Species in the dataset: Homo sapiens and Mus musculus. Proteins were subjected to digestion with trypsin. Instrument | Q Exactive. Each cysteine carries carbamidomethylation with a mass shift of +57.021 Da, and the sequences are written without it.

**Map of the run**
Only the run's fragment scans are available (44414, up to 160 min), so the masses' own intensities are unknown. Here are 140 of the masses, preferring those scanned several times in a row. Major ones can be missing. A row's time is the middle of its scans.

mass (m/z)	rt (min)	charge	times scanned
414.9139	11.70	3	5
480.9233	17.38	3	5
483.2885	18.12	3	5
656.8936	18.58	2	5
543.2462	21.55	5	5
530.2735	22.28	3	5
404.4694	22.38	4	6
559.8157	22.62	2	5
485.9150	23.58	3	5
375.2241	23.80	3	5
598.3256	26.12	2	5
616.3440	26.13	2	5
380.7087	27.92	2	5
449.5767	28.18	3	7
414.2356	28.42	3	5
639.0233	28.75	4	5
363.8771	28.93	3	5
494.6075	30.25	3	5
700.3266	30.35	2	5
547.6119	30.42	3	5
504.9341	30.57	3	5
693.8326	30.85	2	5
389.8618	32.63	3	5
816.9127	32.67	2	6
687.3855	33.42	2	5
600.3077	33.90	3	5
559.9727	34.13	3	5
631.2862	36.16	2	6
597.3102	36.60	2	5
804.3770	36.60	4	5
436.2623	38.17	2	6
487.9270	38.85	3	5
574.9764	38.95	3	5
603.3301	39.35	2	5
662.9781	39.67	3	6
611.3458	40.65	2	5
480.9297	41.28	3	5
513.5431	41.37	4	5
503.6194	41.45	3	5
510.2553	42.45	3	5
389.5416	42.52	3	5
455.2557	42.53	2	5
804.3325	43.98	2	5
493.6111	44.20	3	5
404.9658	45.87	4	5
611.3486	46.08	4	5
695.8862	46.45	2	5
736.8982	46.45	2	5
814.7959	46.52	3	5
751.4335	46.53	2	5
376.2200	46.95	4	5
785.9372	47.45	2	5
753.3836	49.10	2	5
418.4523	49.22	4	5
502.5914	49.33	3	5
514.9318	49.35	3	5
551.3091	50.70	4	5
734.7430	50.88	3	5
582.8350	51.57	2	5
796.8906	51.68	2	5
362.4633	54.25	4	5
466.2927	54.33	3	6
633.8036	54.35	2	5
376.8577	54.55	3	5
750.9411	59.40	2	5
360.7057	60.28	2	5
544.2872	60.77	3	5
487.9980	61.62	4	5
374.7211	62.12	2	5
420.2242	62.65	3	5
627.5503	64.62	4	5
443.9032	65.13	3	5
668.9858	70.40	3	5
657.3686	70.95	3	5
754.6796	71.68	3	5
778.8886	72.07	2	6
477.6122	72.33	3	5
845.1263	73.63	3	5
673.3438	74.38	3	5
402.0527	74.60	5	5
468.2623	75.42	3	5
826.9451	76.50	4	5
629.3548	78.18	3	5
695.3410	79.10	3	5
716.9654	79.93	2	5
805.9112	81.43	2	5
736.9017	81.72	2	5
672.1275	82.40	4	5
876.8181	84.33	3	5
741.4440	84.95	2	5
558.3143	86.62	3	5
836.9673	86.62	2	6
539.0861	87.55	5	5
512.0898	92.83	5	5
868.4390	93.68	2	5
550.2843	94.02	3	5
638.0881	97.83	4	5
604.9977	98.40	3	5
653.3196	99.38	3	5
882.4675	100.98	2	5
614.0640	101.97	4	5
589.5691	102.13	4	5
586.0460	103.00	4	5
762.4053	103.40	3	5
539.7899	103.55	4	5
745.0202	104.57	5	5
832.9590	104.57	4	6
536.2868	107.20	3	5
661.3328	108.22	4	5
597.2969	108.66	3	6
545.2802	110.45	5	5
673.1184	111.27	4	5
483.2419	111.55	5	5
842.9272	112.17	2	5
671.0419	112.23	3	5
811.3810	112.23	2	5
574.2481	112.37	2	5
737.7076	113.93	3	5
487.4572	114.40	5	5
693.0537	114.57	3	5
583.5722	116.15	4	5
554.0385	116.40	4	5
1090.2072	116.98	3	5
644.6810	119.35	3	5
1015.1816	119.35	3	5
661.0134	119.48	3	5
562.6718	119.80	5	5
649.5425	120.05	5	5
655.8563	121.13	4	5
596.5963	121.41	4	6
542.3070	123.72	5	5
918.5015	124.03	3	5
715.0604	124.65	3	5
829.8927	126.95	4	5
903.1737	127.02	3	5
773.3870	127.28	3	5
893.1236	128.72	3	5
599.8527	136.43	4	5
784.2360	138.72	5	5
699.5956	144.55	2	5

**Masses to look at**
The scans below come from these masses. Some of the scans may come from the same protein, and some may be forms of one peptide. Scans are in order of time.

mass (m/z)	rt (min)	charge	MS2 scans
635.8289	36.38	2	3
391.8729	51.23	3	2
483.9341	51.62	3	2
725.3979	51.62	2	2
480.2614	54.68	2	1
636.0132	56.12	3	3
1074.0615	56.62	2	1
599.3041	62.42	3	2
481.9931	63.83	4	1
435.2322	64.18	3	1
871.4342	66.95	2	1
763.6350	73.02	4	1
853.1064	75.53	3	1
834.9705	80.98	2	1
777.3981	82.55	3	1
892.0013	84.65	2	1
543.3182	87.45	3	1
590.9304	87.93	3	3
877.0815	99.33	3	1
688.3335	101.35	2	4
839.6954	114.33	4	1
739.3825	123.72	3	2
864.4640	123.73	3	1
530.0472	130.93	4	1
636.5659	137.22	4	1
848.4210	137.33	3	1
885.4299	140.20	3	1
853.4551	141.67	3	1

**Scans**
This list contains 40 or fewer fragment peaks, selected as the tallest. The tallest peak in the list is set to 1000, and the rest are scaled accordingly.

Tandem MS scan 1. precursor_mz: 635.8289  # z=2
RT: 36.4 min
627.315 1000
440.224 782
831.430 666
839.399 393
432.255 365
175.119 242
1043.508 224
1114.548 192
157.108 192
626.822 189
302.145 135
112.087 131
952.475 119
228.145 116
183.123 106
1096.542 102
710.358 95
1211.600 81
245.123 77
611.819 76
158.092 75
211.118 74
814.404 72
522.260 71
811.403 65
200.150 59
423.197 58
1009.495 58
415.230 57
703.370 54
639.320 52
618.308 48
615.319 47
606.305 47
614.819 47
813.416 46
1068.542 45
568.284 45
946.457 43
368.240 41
Peak assignments:
precursor-NH3²⁺: 627.315
b4: 440.224
y8: 831.430
b8: 839.399
y4: 432.255
y1: 175.119
y10: 1043.508
y11: 1114.548
y1-H2O: 157.108
precursor-H2O²⁺: 626.822
y3-NH3: 302.145
R-NH3 immonium: 112.087
b9: 952.475
b2: 228.145
b11: 1096.542
b7: 710.358
y2-NH3: 245.123
y1-NH3: 158.092
b2-NH3: 211.118
y8-NH3: 814.404
y10²⁺: 522.260
a8: 811.403
a2: 200.150
b4-NH3: 423.197
b10: 1009.495
y4-NH3: 415.230
y7: 703.370
b6: 639.320
y8-H2O: 813.416
a11: 1068.542
b5: 568.284
y9: 946.457
Putative IDs:
1) RAPDQAAEIGSR (prob. 0.99)

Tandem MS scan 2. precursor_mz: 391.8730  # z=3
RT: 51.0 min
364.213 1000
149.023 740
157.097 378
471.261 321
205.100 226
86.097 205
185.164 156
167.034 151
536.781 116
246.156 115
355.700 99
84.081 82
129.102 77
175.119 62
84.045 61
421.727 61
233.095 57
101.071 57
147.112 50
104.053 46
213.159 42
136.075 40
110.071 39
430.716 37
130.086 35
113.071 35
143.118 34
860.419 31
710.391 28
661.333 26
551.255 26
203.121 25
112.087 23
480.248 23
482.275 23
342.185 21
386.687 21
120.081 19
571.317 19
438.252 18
Peak assignments:
y6²⁺: 364.213
y8²⁺: 471.261
a2: 205.100
y9²⁺: 536.781
y2: 246.156
y6-NH3²⁺: 355.700
y1: 175.119
E-H2O immonium: 84.045
y7²⁺: 421.727
b2: 233.095
M immonium: 104.053
y6-NH3: 710.391
R-NH3 immonium: 112.087
int(PVRE): 482.275
Putative IDs:
1) TMVDPVREAR (prob. 0.99)

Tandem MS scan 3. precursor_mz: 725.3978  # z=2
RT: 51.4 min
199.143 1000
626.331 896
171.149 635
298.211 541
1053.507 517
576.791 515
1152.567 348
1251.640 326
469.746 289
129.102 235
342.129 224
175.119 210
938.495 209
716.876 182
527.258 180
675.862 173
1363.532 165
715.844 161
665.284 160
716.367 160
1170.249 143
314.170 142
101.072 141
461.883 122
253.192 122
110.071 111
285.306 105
Peak assignments:
b2: 199.143
y10²⁺: 626.331
a2: 171.149
b3: 298.211
y8: 1053.507
y9²⁺: 576.791
y9: 1152.567
y10: 1251.640
y7²⁺: 469.746
y1: 175.119
y7: 938.495
precursor-NH3²⁺: 716.876
y8²⁺: 527.258
y11²⁺: 675.862
int(VVD): 314.170
Putative IDs:
1) VVVVDCKKEAFR (prob. 0.99)

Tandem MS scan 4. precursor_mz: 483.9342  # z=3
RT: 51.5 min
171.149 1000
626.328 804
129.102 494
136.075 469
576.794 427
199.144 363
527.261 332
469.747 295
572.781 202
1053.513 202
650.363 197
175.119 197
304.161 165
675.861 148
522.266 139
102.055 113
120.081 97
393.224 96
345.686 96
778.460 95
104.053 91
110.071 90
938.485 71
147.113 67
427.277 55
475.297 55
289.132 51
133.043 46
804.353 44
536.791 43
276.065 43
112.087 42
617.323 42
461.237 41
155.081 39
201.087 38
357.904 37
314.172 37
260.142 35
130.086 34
Same neutral mass as scan 3, in a different charge state and at about the same time. Shared peaks include that scan's y1, y7, y7²⁺, y8, y8²⁺, y9²⁺, y10²⁺ and y11²⁺.
Peak assignments:
a2: 171.149
y10²⁺: 626.328
y9²⁺: 576.794
b2: 199.144
y8²⁺: 527.261
y7²⁺: 469.747
y8: 1053.513
y5: 650.363
y1: 175.119
y11²⁺: 675.861
y4: 522.266
E immonium: 102.055
F immonium: 120.081
y3: 393.224
y6: 778.460
y7: 938.485
int(CK): 289.132
C(cam) immonium: 133.043
int(DC): 276.065
R-NH3 immonium: 112.087
y10-H2O²⁺: 617.323
y7-NH3²⁺: 461.237
int(EA): 201.087
int(VVD): 314.172
Putative IDs:
1) VVVVDCKKEAFR (prob. 0.99)

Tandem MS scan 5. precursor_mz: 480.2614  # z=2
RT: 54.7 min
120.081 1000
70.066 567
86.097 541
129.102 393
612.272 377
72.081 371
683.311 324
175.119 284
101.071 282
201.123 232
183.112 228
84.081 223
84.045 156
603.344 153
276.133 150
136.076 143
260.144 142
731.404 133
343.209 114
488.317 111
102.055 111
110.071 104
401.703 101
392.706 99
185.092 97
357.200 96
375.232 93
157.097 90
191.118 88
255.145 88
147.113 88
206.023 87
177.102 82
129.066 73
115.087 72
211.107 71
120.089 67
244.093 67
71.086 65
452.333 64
Peak assignments:
L/I immonium: 86.097
V immonium: 72.081
y1: 175.119
Q immonium: 101.071
a2: 201.123
E-H2O immonium: 84.045
y5: 603.344
y6: 731.404
y4: 488.317
a1: 102.055
y6-H2O²⁺: 357.200
y3: 375.232
b2-H2O: 211.107
Putative IDs:
1) EVQDLTVR (prob. 0.99)

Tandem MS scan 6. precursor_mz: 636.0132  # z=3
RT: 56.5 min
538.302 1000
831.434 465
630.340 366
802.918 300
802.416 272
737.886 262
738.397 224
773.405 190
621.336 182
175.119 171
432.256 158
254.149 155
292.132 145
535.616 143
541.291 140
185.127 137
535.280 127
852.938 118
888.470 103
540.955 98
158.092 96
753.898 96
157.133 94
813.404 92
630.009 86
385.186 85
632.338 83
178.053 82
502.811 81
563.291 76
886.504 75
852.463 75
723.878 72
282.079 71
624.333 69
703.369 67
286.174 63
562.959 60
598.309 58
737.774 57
Compared with scan 1, this peptide measures about 635.37 Da heavier. The peaks in common include that scan's y1, y4, y7 and y8.
Peak assignments:
b10²⁺: 538.302
y8: 831.434
precursor-NH3³⁺: 630.340
y15-NH3²⁺ iso1: 802.918
y15-NH3²⁺: 802.416
b14²⁺: 737.886
y1: 175.119
y4: 432.256
y15³⁺ iso1: 541.291
b2: 185.127
y16-NH3²⁺: 852.938
y17-NH3²⁺: 888.470
y15³⁺: 540.955
y1-NH3: 158.092
y14-NH3²⁺: 753.898
a2: 157.133
precursor-H2O³⁺: 630.009
y6: 632.338
y16-H2O²⁺: 852.463
y7: 703.369
b3: 286.174
Putative IDs:
1) LATPPRRAPDQAAEIGSR (prob. 0.90)

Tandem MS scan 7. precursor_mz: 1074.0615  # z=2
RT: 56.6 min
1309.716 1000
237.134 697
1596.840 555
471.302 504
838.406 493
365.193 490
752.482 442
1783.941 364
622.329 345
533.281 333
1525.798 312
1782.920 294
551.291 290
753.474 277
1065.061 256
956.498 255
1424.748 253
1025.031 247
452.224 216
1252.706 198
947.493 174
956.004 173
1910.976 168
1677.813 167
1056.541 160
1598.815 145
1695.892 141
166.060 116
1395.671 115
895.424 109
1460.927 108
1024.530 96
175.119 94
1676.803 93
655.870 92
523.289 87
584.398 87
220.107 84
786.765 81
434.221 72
Peak assignments:
y13: 1309.716
b2: 237.134
y16: 1596.840
y4: 471.302
b8: 838.406
b3: 365.193
y7: 752.482
b6: 622.329
b5-H2O: 533.281
y15: 1525.798
y18: 1782.920
b5: 551.291
precursor-H2O²⁺: 1065.061
y19²⁺ iso1: 956.498
y14: 1424.748
b4: 452.224
y12: 1252.706
y19-NH3²⁺: 947.493
y19²⁺: 956.004
y19: 1910.976
b17 iso1: 1677.813
y17: 1695.892
b14: 1395.671
b9: 895.424
y20²⁺: 1024.530
y1: 175.119
b17: 1676.803
y5: 584.398
b4-H2O: 434.221
Putative IDs:
1) VHQSVATDGPSSTQPALPKAR (prob. 0.99)

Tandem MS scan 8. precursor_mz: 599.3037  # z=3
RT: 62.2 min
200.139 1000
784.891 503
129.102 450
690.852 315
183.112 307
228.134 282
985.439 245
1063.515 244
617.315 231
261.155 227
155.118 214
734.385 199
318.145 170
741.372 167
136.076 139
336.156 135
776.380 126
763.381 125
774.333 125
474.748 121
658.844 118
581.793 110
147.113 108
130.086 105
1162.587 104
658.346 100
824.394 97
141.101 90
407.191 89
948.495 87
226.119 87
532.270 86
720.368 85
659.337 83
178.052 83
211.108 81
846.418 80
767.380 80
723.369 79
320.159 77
Peak assignments:
a2: 200.139
y14²⁺: 784.891
y1-H2O: 129.102
y12²⁺: 690.852
b2: 228.134
y9: 1063.515
y11²⁺: 617.315
y2: 261.155
int(STF-H2O): 318.145
y13²⁺: 741.372
int(STF): 336.156
y14-NH3²⁺: 776.380
y6: 763.381
y8²⁺: 474.748
y10²⁺: 581.793
y1: 147.113
y1-NH3: 130.086
y10: 1162.587
int(STFA): 407.191
y8: 948.495
y9²⁺: 532.270
b2-NH3: 211.108
int(TFA): 320.159
Putative IDs:
1) NLSTFAVDGKDCKVNK (prob. 0.99)

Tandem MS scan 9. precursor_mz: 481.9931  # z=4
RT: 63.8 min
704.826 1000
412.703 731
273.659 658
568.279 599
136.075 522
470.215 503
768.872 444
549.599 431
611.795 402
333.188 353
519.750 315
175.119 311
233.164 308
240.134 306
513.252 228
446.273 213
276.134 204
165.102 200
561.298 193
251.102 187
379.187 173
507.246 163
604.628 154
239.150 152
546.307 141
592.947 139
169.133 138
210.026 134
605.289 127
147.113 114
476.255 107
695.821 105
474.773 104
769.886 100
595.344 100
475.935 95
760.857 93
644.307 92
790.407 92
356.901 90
Peak assignments:
y13²⁺: 704.826
y7²⁺: 412.703
y5²⁺: 273.659
y10²⁺: 568.279
Y immonium: 136.075
y8²⁺: 470.215
y14²⁺: 768.872
y11²⁺: 611.795
y9²⁺: 519.750
y1: 175.119
a2: 233.164
int(FQ): 276.134
y10³⁺: 379.187
y16³⁺: 604.628
y5: 546.307
y13-H2O²⁺: 695.821
y6-NH3: 644.307
b7: 790.407
Putative IDs:
1) IFQKGESPVDYDGGRTR (prob. 0.99)

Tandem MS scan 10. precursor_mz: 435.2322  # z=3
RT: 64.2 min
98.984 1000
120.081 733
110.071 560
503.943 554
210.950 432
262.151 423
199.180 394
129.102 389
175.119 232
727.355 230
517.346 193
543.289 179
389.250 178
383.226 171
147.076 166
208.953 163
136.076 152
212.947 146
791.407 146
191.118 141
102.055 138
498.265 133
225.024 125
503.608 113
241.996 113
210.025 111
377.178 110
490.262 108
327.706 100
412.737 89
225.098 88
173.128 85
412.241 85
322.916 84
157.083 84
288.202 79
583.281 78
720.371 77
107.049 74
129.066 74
Peak assignments:
F immonium: 120.081
y1: 175.119
y9²⁺: 543.289
Y immonium: 136.076
a2: 191.118
y7²⁺: 412.241
Putative IDs:
1) FAFDYATKKGR (prob. 0.90)
Probably co-isolated: SSLSHAMVIDSR (3+), giving y2 262.151, y3 377.178, y4 490.262, b6 583.281, y6 720.371, y7 791.407

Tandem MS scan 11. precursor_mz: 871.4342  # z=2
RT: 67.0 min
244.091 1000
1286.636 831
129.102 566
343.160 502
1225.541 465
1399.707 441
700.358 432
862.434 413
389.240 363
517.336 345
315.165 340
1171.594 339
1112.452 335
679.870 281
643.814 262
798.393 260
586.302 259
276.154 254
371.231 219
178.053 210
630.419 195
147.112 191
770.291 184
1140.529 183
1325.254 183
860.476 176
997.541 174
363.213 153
Peak assignments:
b3: 244.091
y11: 1286.636
y1-H2O: 129.102
b4: 343.160
b12: 1225.541
y12: 1399.707
y12²⁺: 700.358
precursor-H2O²⁺: 862.434
y3: 389.240
y4: 517.336
a4: 315.165
y10: 1171.594
b11: 1112.452
y11²⁺: 643.814
b15²⁺: 798.393
y10²⁺: 586.302
y2: 276.154
y3-H2O: 371.231
y5: 630.419
y1: 147.112
y7: 860.476
y8: 997.541
Putative IDs:
1) GGEVLDSSHDDIKLEK (prob. 0.99)

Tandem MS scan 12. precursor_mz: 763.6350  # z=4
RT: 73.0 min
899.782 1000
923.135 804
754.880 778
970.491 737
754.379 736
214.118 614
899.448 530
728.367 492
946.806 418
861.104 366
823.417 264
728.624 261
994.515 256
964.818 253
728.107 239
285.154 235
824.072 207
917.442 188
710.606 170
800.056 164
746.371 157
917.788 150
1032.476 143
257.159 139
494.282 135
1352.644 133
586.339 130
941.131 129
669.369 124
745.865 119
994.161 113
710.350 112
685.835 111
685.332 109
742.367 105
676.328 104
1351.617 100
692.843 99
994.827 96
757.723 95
Peak assignments:
y23³⁺ iso1: 899.782
y24³⁺: 923.135
y26³⁺: 970.491
b3: 214.118
y23³⁺: 899.448
y25³⁺: 946.806
y22³⁺: 861.104
y21³⁺: 823.417
b11-H2O: 994.515
b4: 285.154
a4: 257.159
y9²⁺: 586.339
y27³⁺: 994.161
Putative IDs:
1) AAAAADLANRSGESNTHQDIEEKDRLLR (prob. 0.90)

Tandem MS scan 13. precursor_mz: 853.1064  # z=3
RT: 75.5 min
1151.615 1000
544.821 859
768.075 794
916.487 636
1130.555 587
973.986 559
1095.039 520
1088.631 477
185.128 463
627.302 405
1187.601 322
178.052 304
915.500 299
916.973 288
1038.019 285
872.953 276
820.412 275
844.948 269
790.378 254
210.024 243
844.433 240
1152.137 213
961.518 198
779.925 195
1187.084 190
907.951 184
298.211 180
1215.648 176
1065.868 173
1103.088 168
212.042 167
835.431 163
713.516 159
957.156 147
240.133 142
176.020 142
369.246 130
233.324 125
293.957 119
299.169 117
Peak assignments:
y9²⁺: 544.821
y16²⁺: 916.487
y20²⁺: 1130.555
y17²⁺: 973.986
y19²⁺: 1095.039
y9: 1088.631
b2: 185.128
y18²⁺: 1038.019
y15²⁺: 872.953
y14²⁺: 844.433
y13²⁺: 779.925
y21²⁺: 1187.084
y16-NH3²⁺: 907.951
b3: 298.211
y14-H2O²⁺: 835.431
b4: 369.246
int(LAN): 299.169
Putative IDs:
1) ALLANQDSGEVQQDPKYQGLRAR (prob. 0.90)

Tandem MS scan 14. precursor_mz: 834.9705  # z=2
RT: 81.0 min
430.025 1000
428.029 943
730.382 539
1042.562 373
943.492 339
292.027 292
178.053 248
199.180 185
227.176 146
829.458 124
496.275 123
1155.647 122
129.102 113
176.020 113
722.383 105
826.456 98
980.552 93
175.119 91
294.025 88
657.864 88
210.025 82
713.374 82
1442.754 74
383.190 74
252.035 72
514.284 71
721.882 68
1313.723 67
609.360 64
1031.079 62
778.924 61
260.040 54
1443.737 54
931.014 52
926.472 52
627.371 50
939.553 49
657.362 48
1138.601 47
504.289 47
Peak assignments:
y6: 730.382
y9: 1042.562
y8: 943.492
a2: 199.180
b2: 227.176
y7: 829.458
b5-H2O: 496.275
y10: 1155.647
y13²⁺ iso1: 722.383
precursor-NH3²⁺: 826.456
y1: 175.119
y13-NH3²⁺: 713.374
y13: 1442.754
b5: 514.284
y13²⁺: 721.882
y12: 1313.723
b6-H2O: 609.360
y8-NH3: 926.472
b6: 627.371
b9: 939.553
y12²⁺: 657.362
y4: 504.289
Putative IDs:
1) LLEGTIVNVPEKNSR (prob. 0.99)

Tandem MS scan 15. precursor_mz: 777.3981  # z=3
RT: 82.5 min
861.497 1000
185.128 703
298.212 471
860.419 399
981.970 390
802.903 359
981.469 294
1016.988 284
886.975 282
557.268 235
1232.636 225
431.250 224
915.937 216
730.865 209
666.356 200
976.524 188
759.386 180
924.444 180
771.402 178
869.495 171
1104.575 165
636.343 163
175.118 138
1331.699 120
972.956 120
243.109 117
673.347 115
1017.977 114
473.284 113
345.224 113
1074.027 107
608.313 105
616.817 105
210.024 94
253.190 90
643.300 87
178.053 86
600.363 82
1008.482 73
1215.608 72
Against scan 13, this peptide measures about 227.12 Da lighter. Recurring here: scan 13's b2 and b3. Shifted by that mass, divided by the ion's charge: scan 13's y9 to 861.497 (y7 here), y9²⁺ to 431.250 (y7²⁺ here), y13²⁺ to 666.356 (y11²⁺ here), y15²⁺ to 759.386 (y13²⁺ here), y17²⁺ to 860.419 (y15²⁺ here).
Peak assignments:
y7: 861.497
b2: 185.128
b3: 298.212
y15²⁺: 860.419
y17²⁺ iso1: 981.970
y14²⁺: 802.903
y17²⁺: 981.469
y18²⁺: 1016.988
y10: 1232.636
y7²⁺: 431.250
y16-NH3²⁺: 915.937
y11²⁺: 666.356
y8: 976.524
y13²⁺: 759.386
y16²⁺: 924.444
precursor-H2O³⁺: 771.402
y9: 1104.575
y5: 636.343
y1: 175.118
y11: 1331.699
y17-NH3²⁺: 972.956
int(NQ): 243.109
y4: 473.284
y3: 345.224
y10-NH3²⁺: 608.313
y10²⁺: 616.817
y18-NH3²⁺: 1008.482
y10-NH3: 1215.608
Putative IDs:
1) ALLANQDSGEVQQDPKYQGLR (prob. 0.99)

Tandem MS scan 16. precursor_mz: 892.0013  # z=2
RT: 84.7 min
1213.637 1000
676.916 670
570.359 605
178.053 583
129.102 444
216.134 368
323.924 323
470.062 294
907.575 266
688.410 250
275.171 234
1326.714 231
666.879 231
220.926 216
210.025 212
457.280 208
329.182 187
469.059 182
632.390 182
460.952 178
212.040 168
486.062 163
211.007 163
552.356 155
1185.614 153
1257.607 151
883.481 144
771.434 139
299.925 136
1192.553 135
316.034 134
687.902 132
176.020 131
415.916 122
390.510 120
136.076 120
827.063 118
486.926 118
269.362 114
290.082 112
Peak assignments:
y11: 1213.637
b6: 570.359
y1-H2O: 129.102
y2: 275.171
y12: 1326.714
b5: 457.280
b4: 329.182
b6-H2O: 552.356
precursor-NH3²⁺: 883.481
y14²⁺: 771.434
Putative IDs:
1) AGLSKLPDLKDAEAVQK (prob. 0.90)

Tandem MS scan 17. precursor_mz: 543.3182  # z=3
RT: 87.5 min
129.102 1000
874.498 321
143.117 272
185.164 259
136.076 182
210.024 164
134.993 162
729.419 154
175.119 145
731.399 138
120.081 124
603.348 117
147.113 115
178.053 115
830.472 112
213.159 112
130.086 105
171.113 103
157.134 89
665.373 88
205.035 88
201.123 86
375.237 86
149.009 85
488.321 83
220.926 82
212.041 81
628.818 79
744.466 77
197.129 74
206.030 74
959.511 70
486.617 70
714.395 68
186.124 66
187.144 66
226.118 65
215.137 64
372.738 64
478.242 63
Relative to scan 5, this peptide measures about 668.42 Da heavier. Shared peaks include that scan's y1, y3, y4, y5 and y6.
Peak assignments:
a2: 143.117
y12²⁺: 729.419
y1: 175.119
y6: 731.399
y5: 603.348
y7: 830.472
b2: 171.113
y11²⁺: 665.373
y3: 375.237
y4: 488.321
y8: 959.511
y12³⁺: 486.617
Putative IDs:
1) AVKLEKEVQDLTVR (prob. 0.99)

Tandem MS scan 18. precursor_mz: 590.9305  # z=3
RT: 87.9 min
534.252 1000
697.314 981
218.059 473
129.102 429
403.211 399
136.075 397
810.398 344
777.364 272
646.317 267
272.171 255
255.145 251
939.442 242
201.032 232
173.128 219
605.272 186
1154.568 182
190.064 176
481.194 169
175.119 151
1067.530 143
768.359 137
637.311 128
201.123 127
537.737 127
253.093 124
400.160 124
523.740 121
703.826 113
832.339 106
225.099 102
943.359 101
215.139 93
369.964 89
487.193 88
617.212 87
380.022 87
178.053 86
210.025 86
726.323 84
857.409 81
Peak assignments:
y4: 534.252
y5: 697.314
b2: 218.059
y3: 403.211
Y immonium: 136.075
y6: 810.398
y12²⁺: 777.364
y10²⁺: 646.317
y2: 272.171
y2-NH3: 255.145
y7: 939.442
y9: 1154.568
a2: 190.064
b8²⁺: 481.194
y1: 175.119
y8: 1067.530
y12-H2O²⁺: 768.359
y10-H2O²⁺: 637.311
b9²⁺: 537.737
int(DH): 253.093
int(FDH): 400.160
y11²⁺: 703.826
b7: 832.339
int(HS): 225.099
int(FDHS): 487.193
b5: 617.212
Putative IDs:
1) GCFDHSKELYMMPR (prob. 0.99)

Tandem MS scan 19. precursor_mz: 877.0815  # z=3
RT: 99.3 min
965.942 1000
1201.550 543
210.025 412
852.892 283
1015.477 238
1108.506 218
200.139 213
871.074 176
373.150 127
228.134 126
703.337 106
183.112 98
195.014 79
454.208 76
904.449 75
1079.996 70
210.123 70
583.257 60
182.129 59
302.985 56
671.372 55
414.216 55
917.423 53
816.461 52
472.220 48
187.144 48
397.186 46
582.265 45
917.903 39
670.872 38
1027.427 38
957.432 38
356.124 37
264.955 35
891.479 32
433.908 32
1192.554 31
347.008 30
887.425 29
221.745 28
Peak assignments:
y17²⁺: 965.942
y21²⁺: 1201.550
y15²⁺: 852.892
y18²⁺: 1015.477
y20²⁺: 1108.506
a2: 200.139
precursor-H2O³⁺: 871.074
int(WGE): 373.150
b2: 228.134
y12²⁺: 703.337
b4-NH3: 454.208
y8: 904.449
y19²⁺: 1079.996
b2-H2O: 210.123
b5-NH3: 583.257
b3: 414.216
y16²⁺: 917.423
int(VWGE): 472.220
b3-NH3: 397.186
b5-H2O: 582.265
y17-NH3²⁺: 957.432
y21-H2O²⁺: 1192.554
y8-NH3: 887.425
Putative IDs:
1) QVWGEVPEPSDRSEEPETPAAYR (prob. 0.90)

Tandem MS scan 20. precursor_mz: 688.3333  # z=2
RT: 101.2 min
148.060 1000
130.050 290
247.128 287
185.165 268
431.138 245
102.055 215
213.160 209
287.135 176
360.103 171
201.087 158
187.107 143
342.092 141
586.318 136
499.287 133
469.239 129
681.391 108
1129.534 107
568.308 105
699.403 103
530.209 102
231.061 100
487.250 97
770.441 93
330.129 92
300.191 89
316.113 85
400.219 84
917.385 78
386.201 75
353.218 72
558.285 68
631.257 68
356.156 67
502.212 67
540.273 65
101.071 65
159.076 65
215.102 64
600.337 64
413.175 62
Peak assignments:
y1: 148.060
y1-H2O: 130.050
y2: 247.128
a2: 185.165
int(AEDD): 431.138
E immonium: 102.055
b2: 213.160
int(SAQ): 287.135
int(EDD): 360.103
int(AE): 201.087
int(VS): 187.107
int(EDD-H2O): 342.092
b6: 586.318
b5: 499.287
b7-H2O: 681.391
b11: 1129.534
b6-H2O: 568.308
b7: 699.403
int(DD): 231.061
b8: 770.441
int(DDV): 330.129
b3: 300.191
int(AED): 316.113
int(AQSL): 400.219
int(VSAQ): 386.201
b4-H2O: 353.218
Q immonium: 101.071
int(SA): 159.076
int(DV): 215.102
Putative IDs:
1) IVSAQSLAEDDVE (prob. 0.99)

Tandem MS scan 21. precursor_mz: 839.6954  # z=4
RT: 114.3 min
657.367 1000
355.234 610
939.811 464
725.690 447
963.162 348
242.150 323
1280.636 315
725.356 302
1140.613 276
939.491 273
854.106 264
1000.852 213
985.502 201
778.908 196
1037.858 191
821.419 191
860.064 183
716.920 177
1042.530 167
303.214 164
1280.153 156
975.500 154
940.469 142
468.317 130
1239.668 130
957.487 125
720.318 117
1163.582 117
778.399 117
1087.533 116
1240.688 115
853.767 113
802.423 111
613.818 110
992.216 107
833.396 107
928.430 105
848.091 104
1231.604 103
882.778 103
Peak assignments:
y5: 657.367
b3: 355.234
y26³⁺: 939.811
int(LQ): 242.150
y23²⁺: 1280.636
y9: 1140.613
y17²⁺: 985.502
y2: 303.214
b4: 468.317
y21²⁺: 1163.582
Putative IDs:
1) LLQIAGISPHGN[+0.9840]ALGASMQQQVNQQIPQEKR (prob. 0.45)
2) LLQIAGISPHGNALGASMQ[+0.9840]QQVNQQIPQEKR (prob. 0.15)
3) LLQIAGISPHGNALGASMQQQ[+0.9840]VNQQIPQEKR (prob. 0.10)
4) LLQIAGISPHGNALGASMQQ[+0.9840]QVNQQIPQEKR (prob. 0.10)

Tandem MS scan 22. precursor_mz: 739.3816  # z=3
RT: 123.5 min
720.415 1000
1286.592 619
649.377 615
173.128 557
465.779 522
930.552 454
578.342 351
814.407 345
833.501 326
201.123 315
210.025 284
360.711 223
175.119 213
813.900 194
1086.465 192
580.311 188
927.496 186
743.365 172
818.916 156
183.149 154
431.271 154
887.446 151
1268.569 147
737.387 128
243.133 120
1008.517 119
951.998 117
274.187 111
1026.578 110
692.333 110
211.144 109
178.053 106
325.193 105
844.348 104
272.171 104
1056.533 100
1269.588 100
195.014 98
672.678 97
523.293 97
Peak assignments:
y6: 720.415
b11: 1286.592
y5: 649.377
a2: 173.128
y8²⁺: 465.779
y8: 930.552
y4: 578.342
b7: 814.407
y7: 833.501
b2: 201.123
y6²⁺: 360.711
y1: 175.119
b5: 580.311
b8: 927.496
b6: 743.365
y14²⁺: 818.916
int(PL-CO): 183.149
y3: 431.271
y15²⁺: 887.446
b11-H2O: 1268.569
y13²⁺: 737.387
int(LE): 243.133
y17²⁺: 1008.517
b12²⁺: 692.333
int(PL): 211.144
y5²⁺: 325.193
b9: 1056.533
y17³⁺: 672.678
y9²⁺: 523.293
Putative IDs:
1) TVLEHYALEDDPLAAFKQR (prob. 0.99)

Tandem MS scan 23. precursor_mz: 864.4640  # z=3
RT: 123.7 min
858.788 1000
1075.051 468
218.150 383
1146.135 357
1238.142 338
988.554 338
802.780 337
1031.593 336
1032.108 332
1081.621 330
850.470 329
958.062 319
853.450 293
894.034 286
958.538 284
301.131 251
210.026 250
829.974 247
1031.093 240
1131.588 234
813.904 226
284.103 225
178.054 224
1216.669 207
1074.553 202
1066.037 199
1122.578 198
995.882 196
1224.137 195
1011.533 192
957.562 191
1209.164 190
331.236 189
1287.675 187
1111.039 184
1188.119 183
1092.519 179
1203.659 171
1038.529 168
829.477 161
Peak assignments:
precursor-NH3³⁺: 858.788
b18²⁺ iso1: 1075.051
y2: 218.150
y20²⁺: 1146.135
y18²⁺ iso1: 1031.593
y19²⁺: 1081.621
y17²⁺ iso1: 958.062
b2: 301.131
y15²⁺ iso1: 829.974
y18²⁺: 1031.093
b2-NH3: 284.103
b18²⁺: 1074.553
b18-NH3²⁺: 1066.037
b19-NH3²⁺: 1122.578
y17²⁺: 957.562
y3: 331.236
y15²⁺: 829.477
Putative IDs:
1) WNETFQKEVIGSRLETTQLLAK (prob. 0.90)

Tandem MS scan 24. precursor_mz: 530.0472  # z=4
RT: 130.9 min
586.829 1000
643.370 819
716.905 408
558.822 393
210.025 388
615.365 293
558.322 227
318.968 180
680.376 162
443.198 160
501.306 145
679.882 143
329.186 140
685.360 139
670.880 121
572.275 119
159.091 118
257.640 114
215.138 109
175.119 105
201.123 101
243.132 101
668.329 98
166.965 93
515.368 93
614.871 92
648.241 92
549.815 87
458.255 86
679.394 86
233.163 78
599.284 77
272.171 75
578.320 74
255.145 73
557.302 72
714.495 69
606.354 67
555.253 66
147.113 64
Peak assignments:
y10²⁺: 586.829
y11²⁺: 643.370
y12²⁺: 716.905
y9²⁺: 558.322
b6: 685.360
b5: 572.275
W immonium: 159.091
int(LT): 215.138
y1: 175.119
int(SL): 201.123
b6-NH3: 668.329
y3: 458.255
y2: 272.171
y10-NH3²⁺: 578.320
y2-NH3: 255.145
b5-NH3: 555.253
Putative IDs:
1) SNKQNLFLGSLTSRLWPR (prob. 0.90)

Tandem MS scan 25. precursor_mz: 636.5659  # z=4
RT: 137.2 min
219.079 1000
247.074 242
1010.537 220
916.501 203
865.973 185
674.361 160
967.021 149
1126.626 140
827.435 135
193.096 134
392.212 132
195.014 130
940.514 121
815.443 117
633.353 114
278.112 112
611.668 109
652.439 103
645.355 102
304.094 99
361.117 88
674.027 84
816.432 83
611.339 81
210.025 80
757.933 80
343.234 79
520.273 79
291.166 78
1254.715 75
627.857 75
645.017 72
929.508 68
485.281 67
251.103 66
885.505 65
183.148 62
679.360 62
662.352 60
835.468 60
Peak assignments:
a2: 219.079
b2: 247.074
y19²⁺: 1010.537
y17²⁺: 916.501
y16²⁺: 865.973
y19³⁺ iso1: 674.361
y18²⁺: 967.021
y11: 1126.626
y8: 827.435
y4: 392.212
y9: 940.514
y15²⁺: 815.443
y6: 633.353
int(GGY): 278.112
y17³⁺ iso1: 611.668
y18³⁺ iso1: 645.355
b3: 304.094
b4: 361.117
y19³⁺: 674.027
y17³⁺: 611.339
y14²⁺: 757.933
y5: 520.273
y3: 291.166
y12: 1254.715
y12²⁺: 627.857
y18³⁺: 645.017
int(YS): 251.103
Putative IDs:
1) DMGGYSTTTDFIKSVIGHLQTKGS (prob. 0.99)

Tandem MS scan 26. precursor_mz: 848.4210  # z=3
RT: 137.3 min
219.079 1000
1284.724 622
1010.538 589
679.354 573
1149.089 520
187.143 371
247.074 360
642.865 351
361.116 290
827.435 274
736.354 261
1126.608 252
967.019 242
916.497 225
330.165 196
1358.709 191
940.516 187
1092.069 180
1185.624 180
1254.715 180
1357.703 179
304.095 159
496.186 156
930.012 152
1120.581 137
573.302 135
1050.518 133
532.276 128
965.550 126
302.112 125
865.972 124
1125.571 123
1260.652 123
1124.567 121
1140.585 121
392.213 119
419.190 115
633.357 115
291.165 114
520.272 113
Same neutral mass as scan 25, at another charge and at about the same time. The peaks in common include scan 25's y6, y8, y9, y12, y16²⁺, y17²⁺, y18²⁺ and y19²⁺.
Peak assignments:
a2: 219.079
y19²⁺: 1010.538
y22²⁺: 1149.089
b2: 247.074
b4: 361.116
y8: 827.435
y18²⁺: 967.019
y17²⁺: 916.497
y9: 940.516
y20²⁺: 1092.069
y12: 1254.715
b3: 304.095
y21²⁺: 1120.581
y16²⁺: 865.972
y22-NH3²⁺: 1140.585
y4: 392.213
y6: 633.357
y3: 291.165
y5: 520.272
Putative IDs:
1) DMGGYSTTTDFIKSVIGHLQTKGS (prob. 0.99)

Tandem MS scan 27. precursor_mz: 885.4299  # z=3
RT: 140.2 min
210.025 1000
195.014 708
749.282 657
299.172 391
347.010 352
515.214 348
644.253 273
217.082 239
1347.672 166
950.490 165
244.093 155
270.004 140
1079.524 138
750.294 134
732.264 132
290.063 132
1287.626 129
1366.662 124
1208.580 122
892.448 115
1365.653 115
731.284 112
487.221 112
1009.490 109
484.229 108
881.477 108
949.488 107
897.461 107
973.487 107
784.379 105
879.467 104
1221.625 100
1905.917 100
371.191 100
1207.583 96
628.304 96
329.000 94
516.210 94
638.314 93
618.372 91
Peak assignments:
y7: 749.282
b3: 299.172
int(PSSNEE): 644.253
y2-H2O: 217.082
b19-H2O²⁺: 1079.524
y7-NH3: 732.264
b11: 1287.626
y12: 1366.662
y7-H2O: 731.284
b9-NH3: 1009.490
b8: 897.461
b7: 784.379
b8-H2O: 879.467
int(QLE): 371.191
b6-NH3: 638.314
Putative IDs:
1) AVQLENELENFTKQFLPSSNEES as its M+1 isotope (prob. 0.60)

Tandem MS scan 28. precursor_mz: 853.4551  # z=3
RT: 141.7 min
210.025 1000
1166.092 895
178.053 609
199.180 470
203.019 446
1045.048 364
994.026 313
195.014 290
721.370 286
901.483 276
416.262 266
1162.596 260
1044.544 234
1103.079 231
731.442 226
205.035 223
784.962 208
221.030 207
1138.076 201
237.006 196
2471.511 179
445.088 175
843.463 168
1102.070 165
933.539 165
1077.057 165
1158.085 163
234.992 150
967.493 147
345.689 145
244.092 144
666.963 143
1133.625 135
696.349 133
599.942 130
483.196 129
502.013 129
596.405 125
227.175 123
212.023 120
Peak assignments: -
Putative IDs: no confident match

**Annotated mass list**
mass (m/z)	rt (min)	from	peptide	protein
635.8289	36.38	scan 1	RAPDQAAEIGSR	TIMM50
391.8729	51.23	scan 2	TMVDPVREAR	SURF1
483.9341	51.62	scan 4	VVVVDCKKEAFR	TIMM50
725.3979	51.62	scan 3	VVVVDCKKEAFR	TIMM50
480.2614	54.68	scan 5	EVQDLTVR	GRPEL2
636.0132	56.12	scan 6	LATPPRRAPDQAAEIGSR	TIMM50
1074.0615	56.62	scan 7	VHQSVATDGPSSTQPALPKAR	NDUFS7
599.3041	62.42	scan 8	NLSTFAVDGKDCKVNK	GATD3
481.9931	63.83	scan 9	IFQKGESPVDYDGGRTR	PDIA6
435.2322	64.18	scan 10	FAFDYATKKGR	IDH3B
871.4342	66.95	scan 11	GGEVLDSSHDDIKLEK	CLPX
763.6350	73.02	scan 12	AAAAADLANRSGESNTHQDIEEKDRLLR	CLPX
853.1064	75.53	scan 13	ALLANQDSGEVQQDPKYQGLRAR	SARS2
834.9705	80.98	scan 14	LLEGTIVNVPEKNSR	CLPX
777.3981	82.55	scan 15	ALLANQDSGEVQQDPKYQGLR	SARS2
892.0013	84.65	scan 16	AGLSKLPDLKDAEAVQK	TOMM20
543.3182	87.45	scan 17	AVKLEKEVQDLTVR	GRPEL2
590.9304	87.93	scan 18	GCFDHSKELYMMPR	SURF1
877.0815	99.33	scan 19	QVWGEVPEPSDRSEEPETPAAYR	UQCC4
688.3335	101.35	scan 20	IVSAQSLAEDDVE	TOMM20
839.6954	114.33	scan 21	LLQIAGISPHGN[+0.9840]ALGASMQQQVNQQIPQEKR (site uncertain)	CLPX
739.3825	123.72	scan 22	TVLEHYALEDDPLAAFKQR	TIMM50
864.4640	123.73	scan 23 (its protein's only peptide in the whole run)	WNETFQKEVIGSRLETTQLLAK	SDR39U1 (rests on one peptide)
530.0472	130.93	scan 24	SNKQNLFLGSLTSRLWPR	TIMM50
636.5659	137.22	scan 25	DMGGYSTTTDFIKSVIGHLQTKGS	IDH3B
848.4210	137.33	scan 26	DMGGYSTTTDFIKSVIGHLQTKGS	IDH3B
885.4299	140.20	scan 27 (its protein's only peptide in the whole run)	AVQLENELENFTKQFLPSSNEES as its M+1 isotope (uncertain)	MFN1, if the peptide is right (rests on one peptide)
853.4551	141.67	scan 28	unknown	-

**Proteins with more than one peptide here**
- Scans 1, 3, 4, 6, 22 and 24: 5 peptides of Mitochondrial import inner membrane translocase subunit TIM50 (TIMM50, Q3ZCQ8). These scans cover residues 26-43, 244-255, 296-314 and 332-349 of its 353 residues.
- Scans 2 and 18: 2 peptides of Surfeit locus protein 1 (SURF1, Q15526). These scans cover residues 124-147 of its 300 residues.
- Scans 5 and 17: 2 peptides of GrpE protein homolog 2, mitochondrial (GRPEL2, Q8TAA5). These scans cover residues 66-79 of its 225 residues.
- Scans 10, 25 and 26: 2 peptides of Isocitrate dehydrogenase [NAD] subunit beta, mitochondrial (IDH3B, O43837). These scans cover residues 200-210 and 362-385 of its 385 residues.
- Scans 11, 12, 14 and 21: 4 peptides of ATP-dependent clpX-like chaperone, mitochondrial (CLPX, O76031). These scans cover residues 240-286, 387-401 and 453-480 of its 633 residues.
- Scans 13 and 15: 2 peptides of Serine--tRNA ligase, mitochondrial (SARS2, Q9NP81). These scans cover residues 119-141 of its 518 residues.
- Scans 16 and 20: 2 peptides of Mitochondrial import receptor subunit TOM20 homolog (TOMM20, Q15388). These scans cover residues 52-68 and 133-145 of its 145 residues.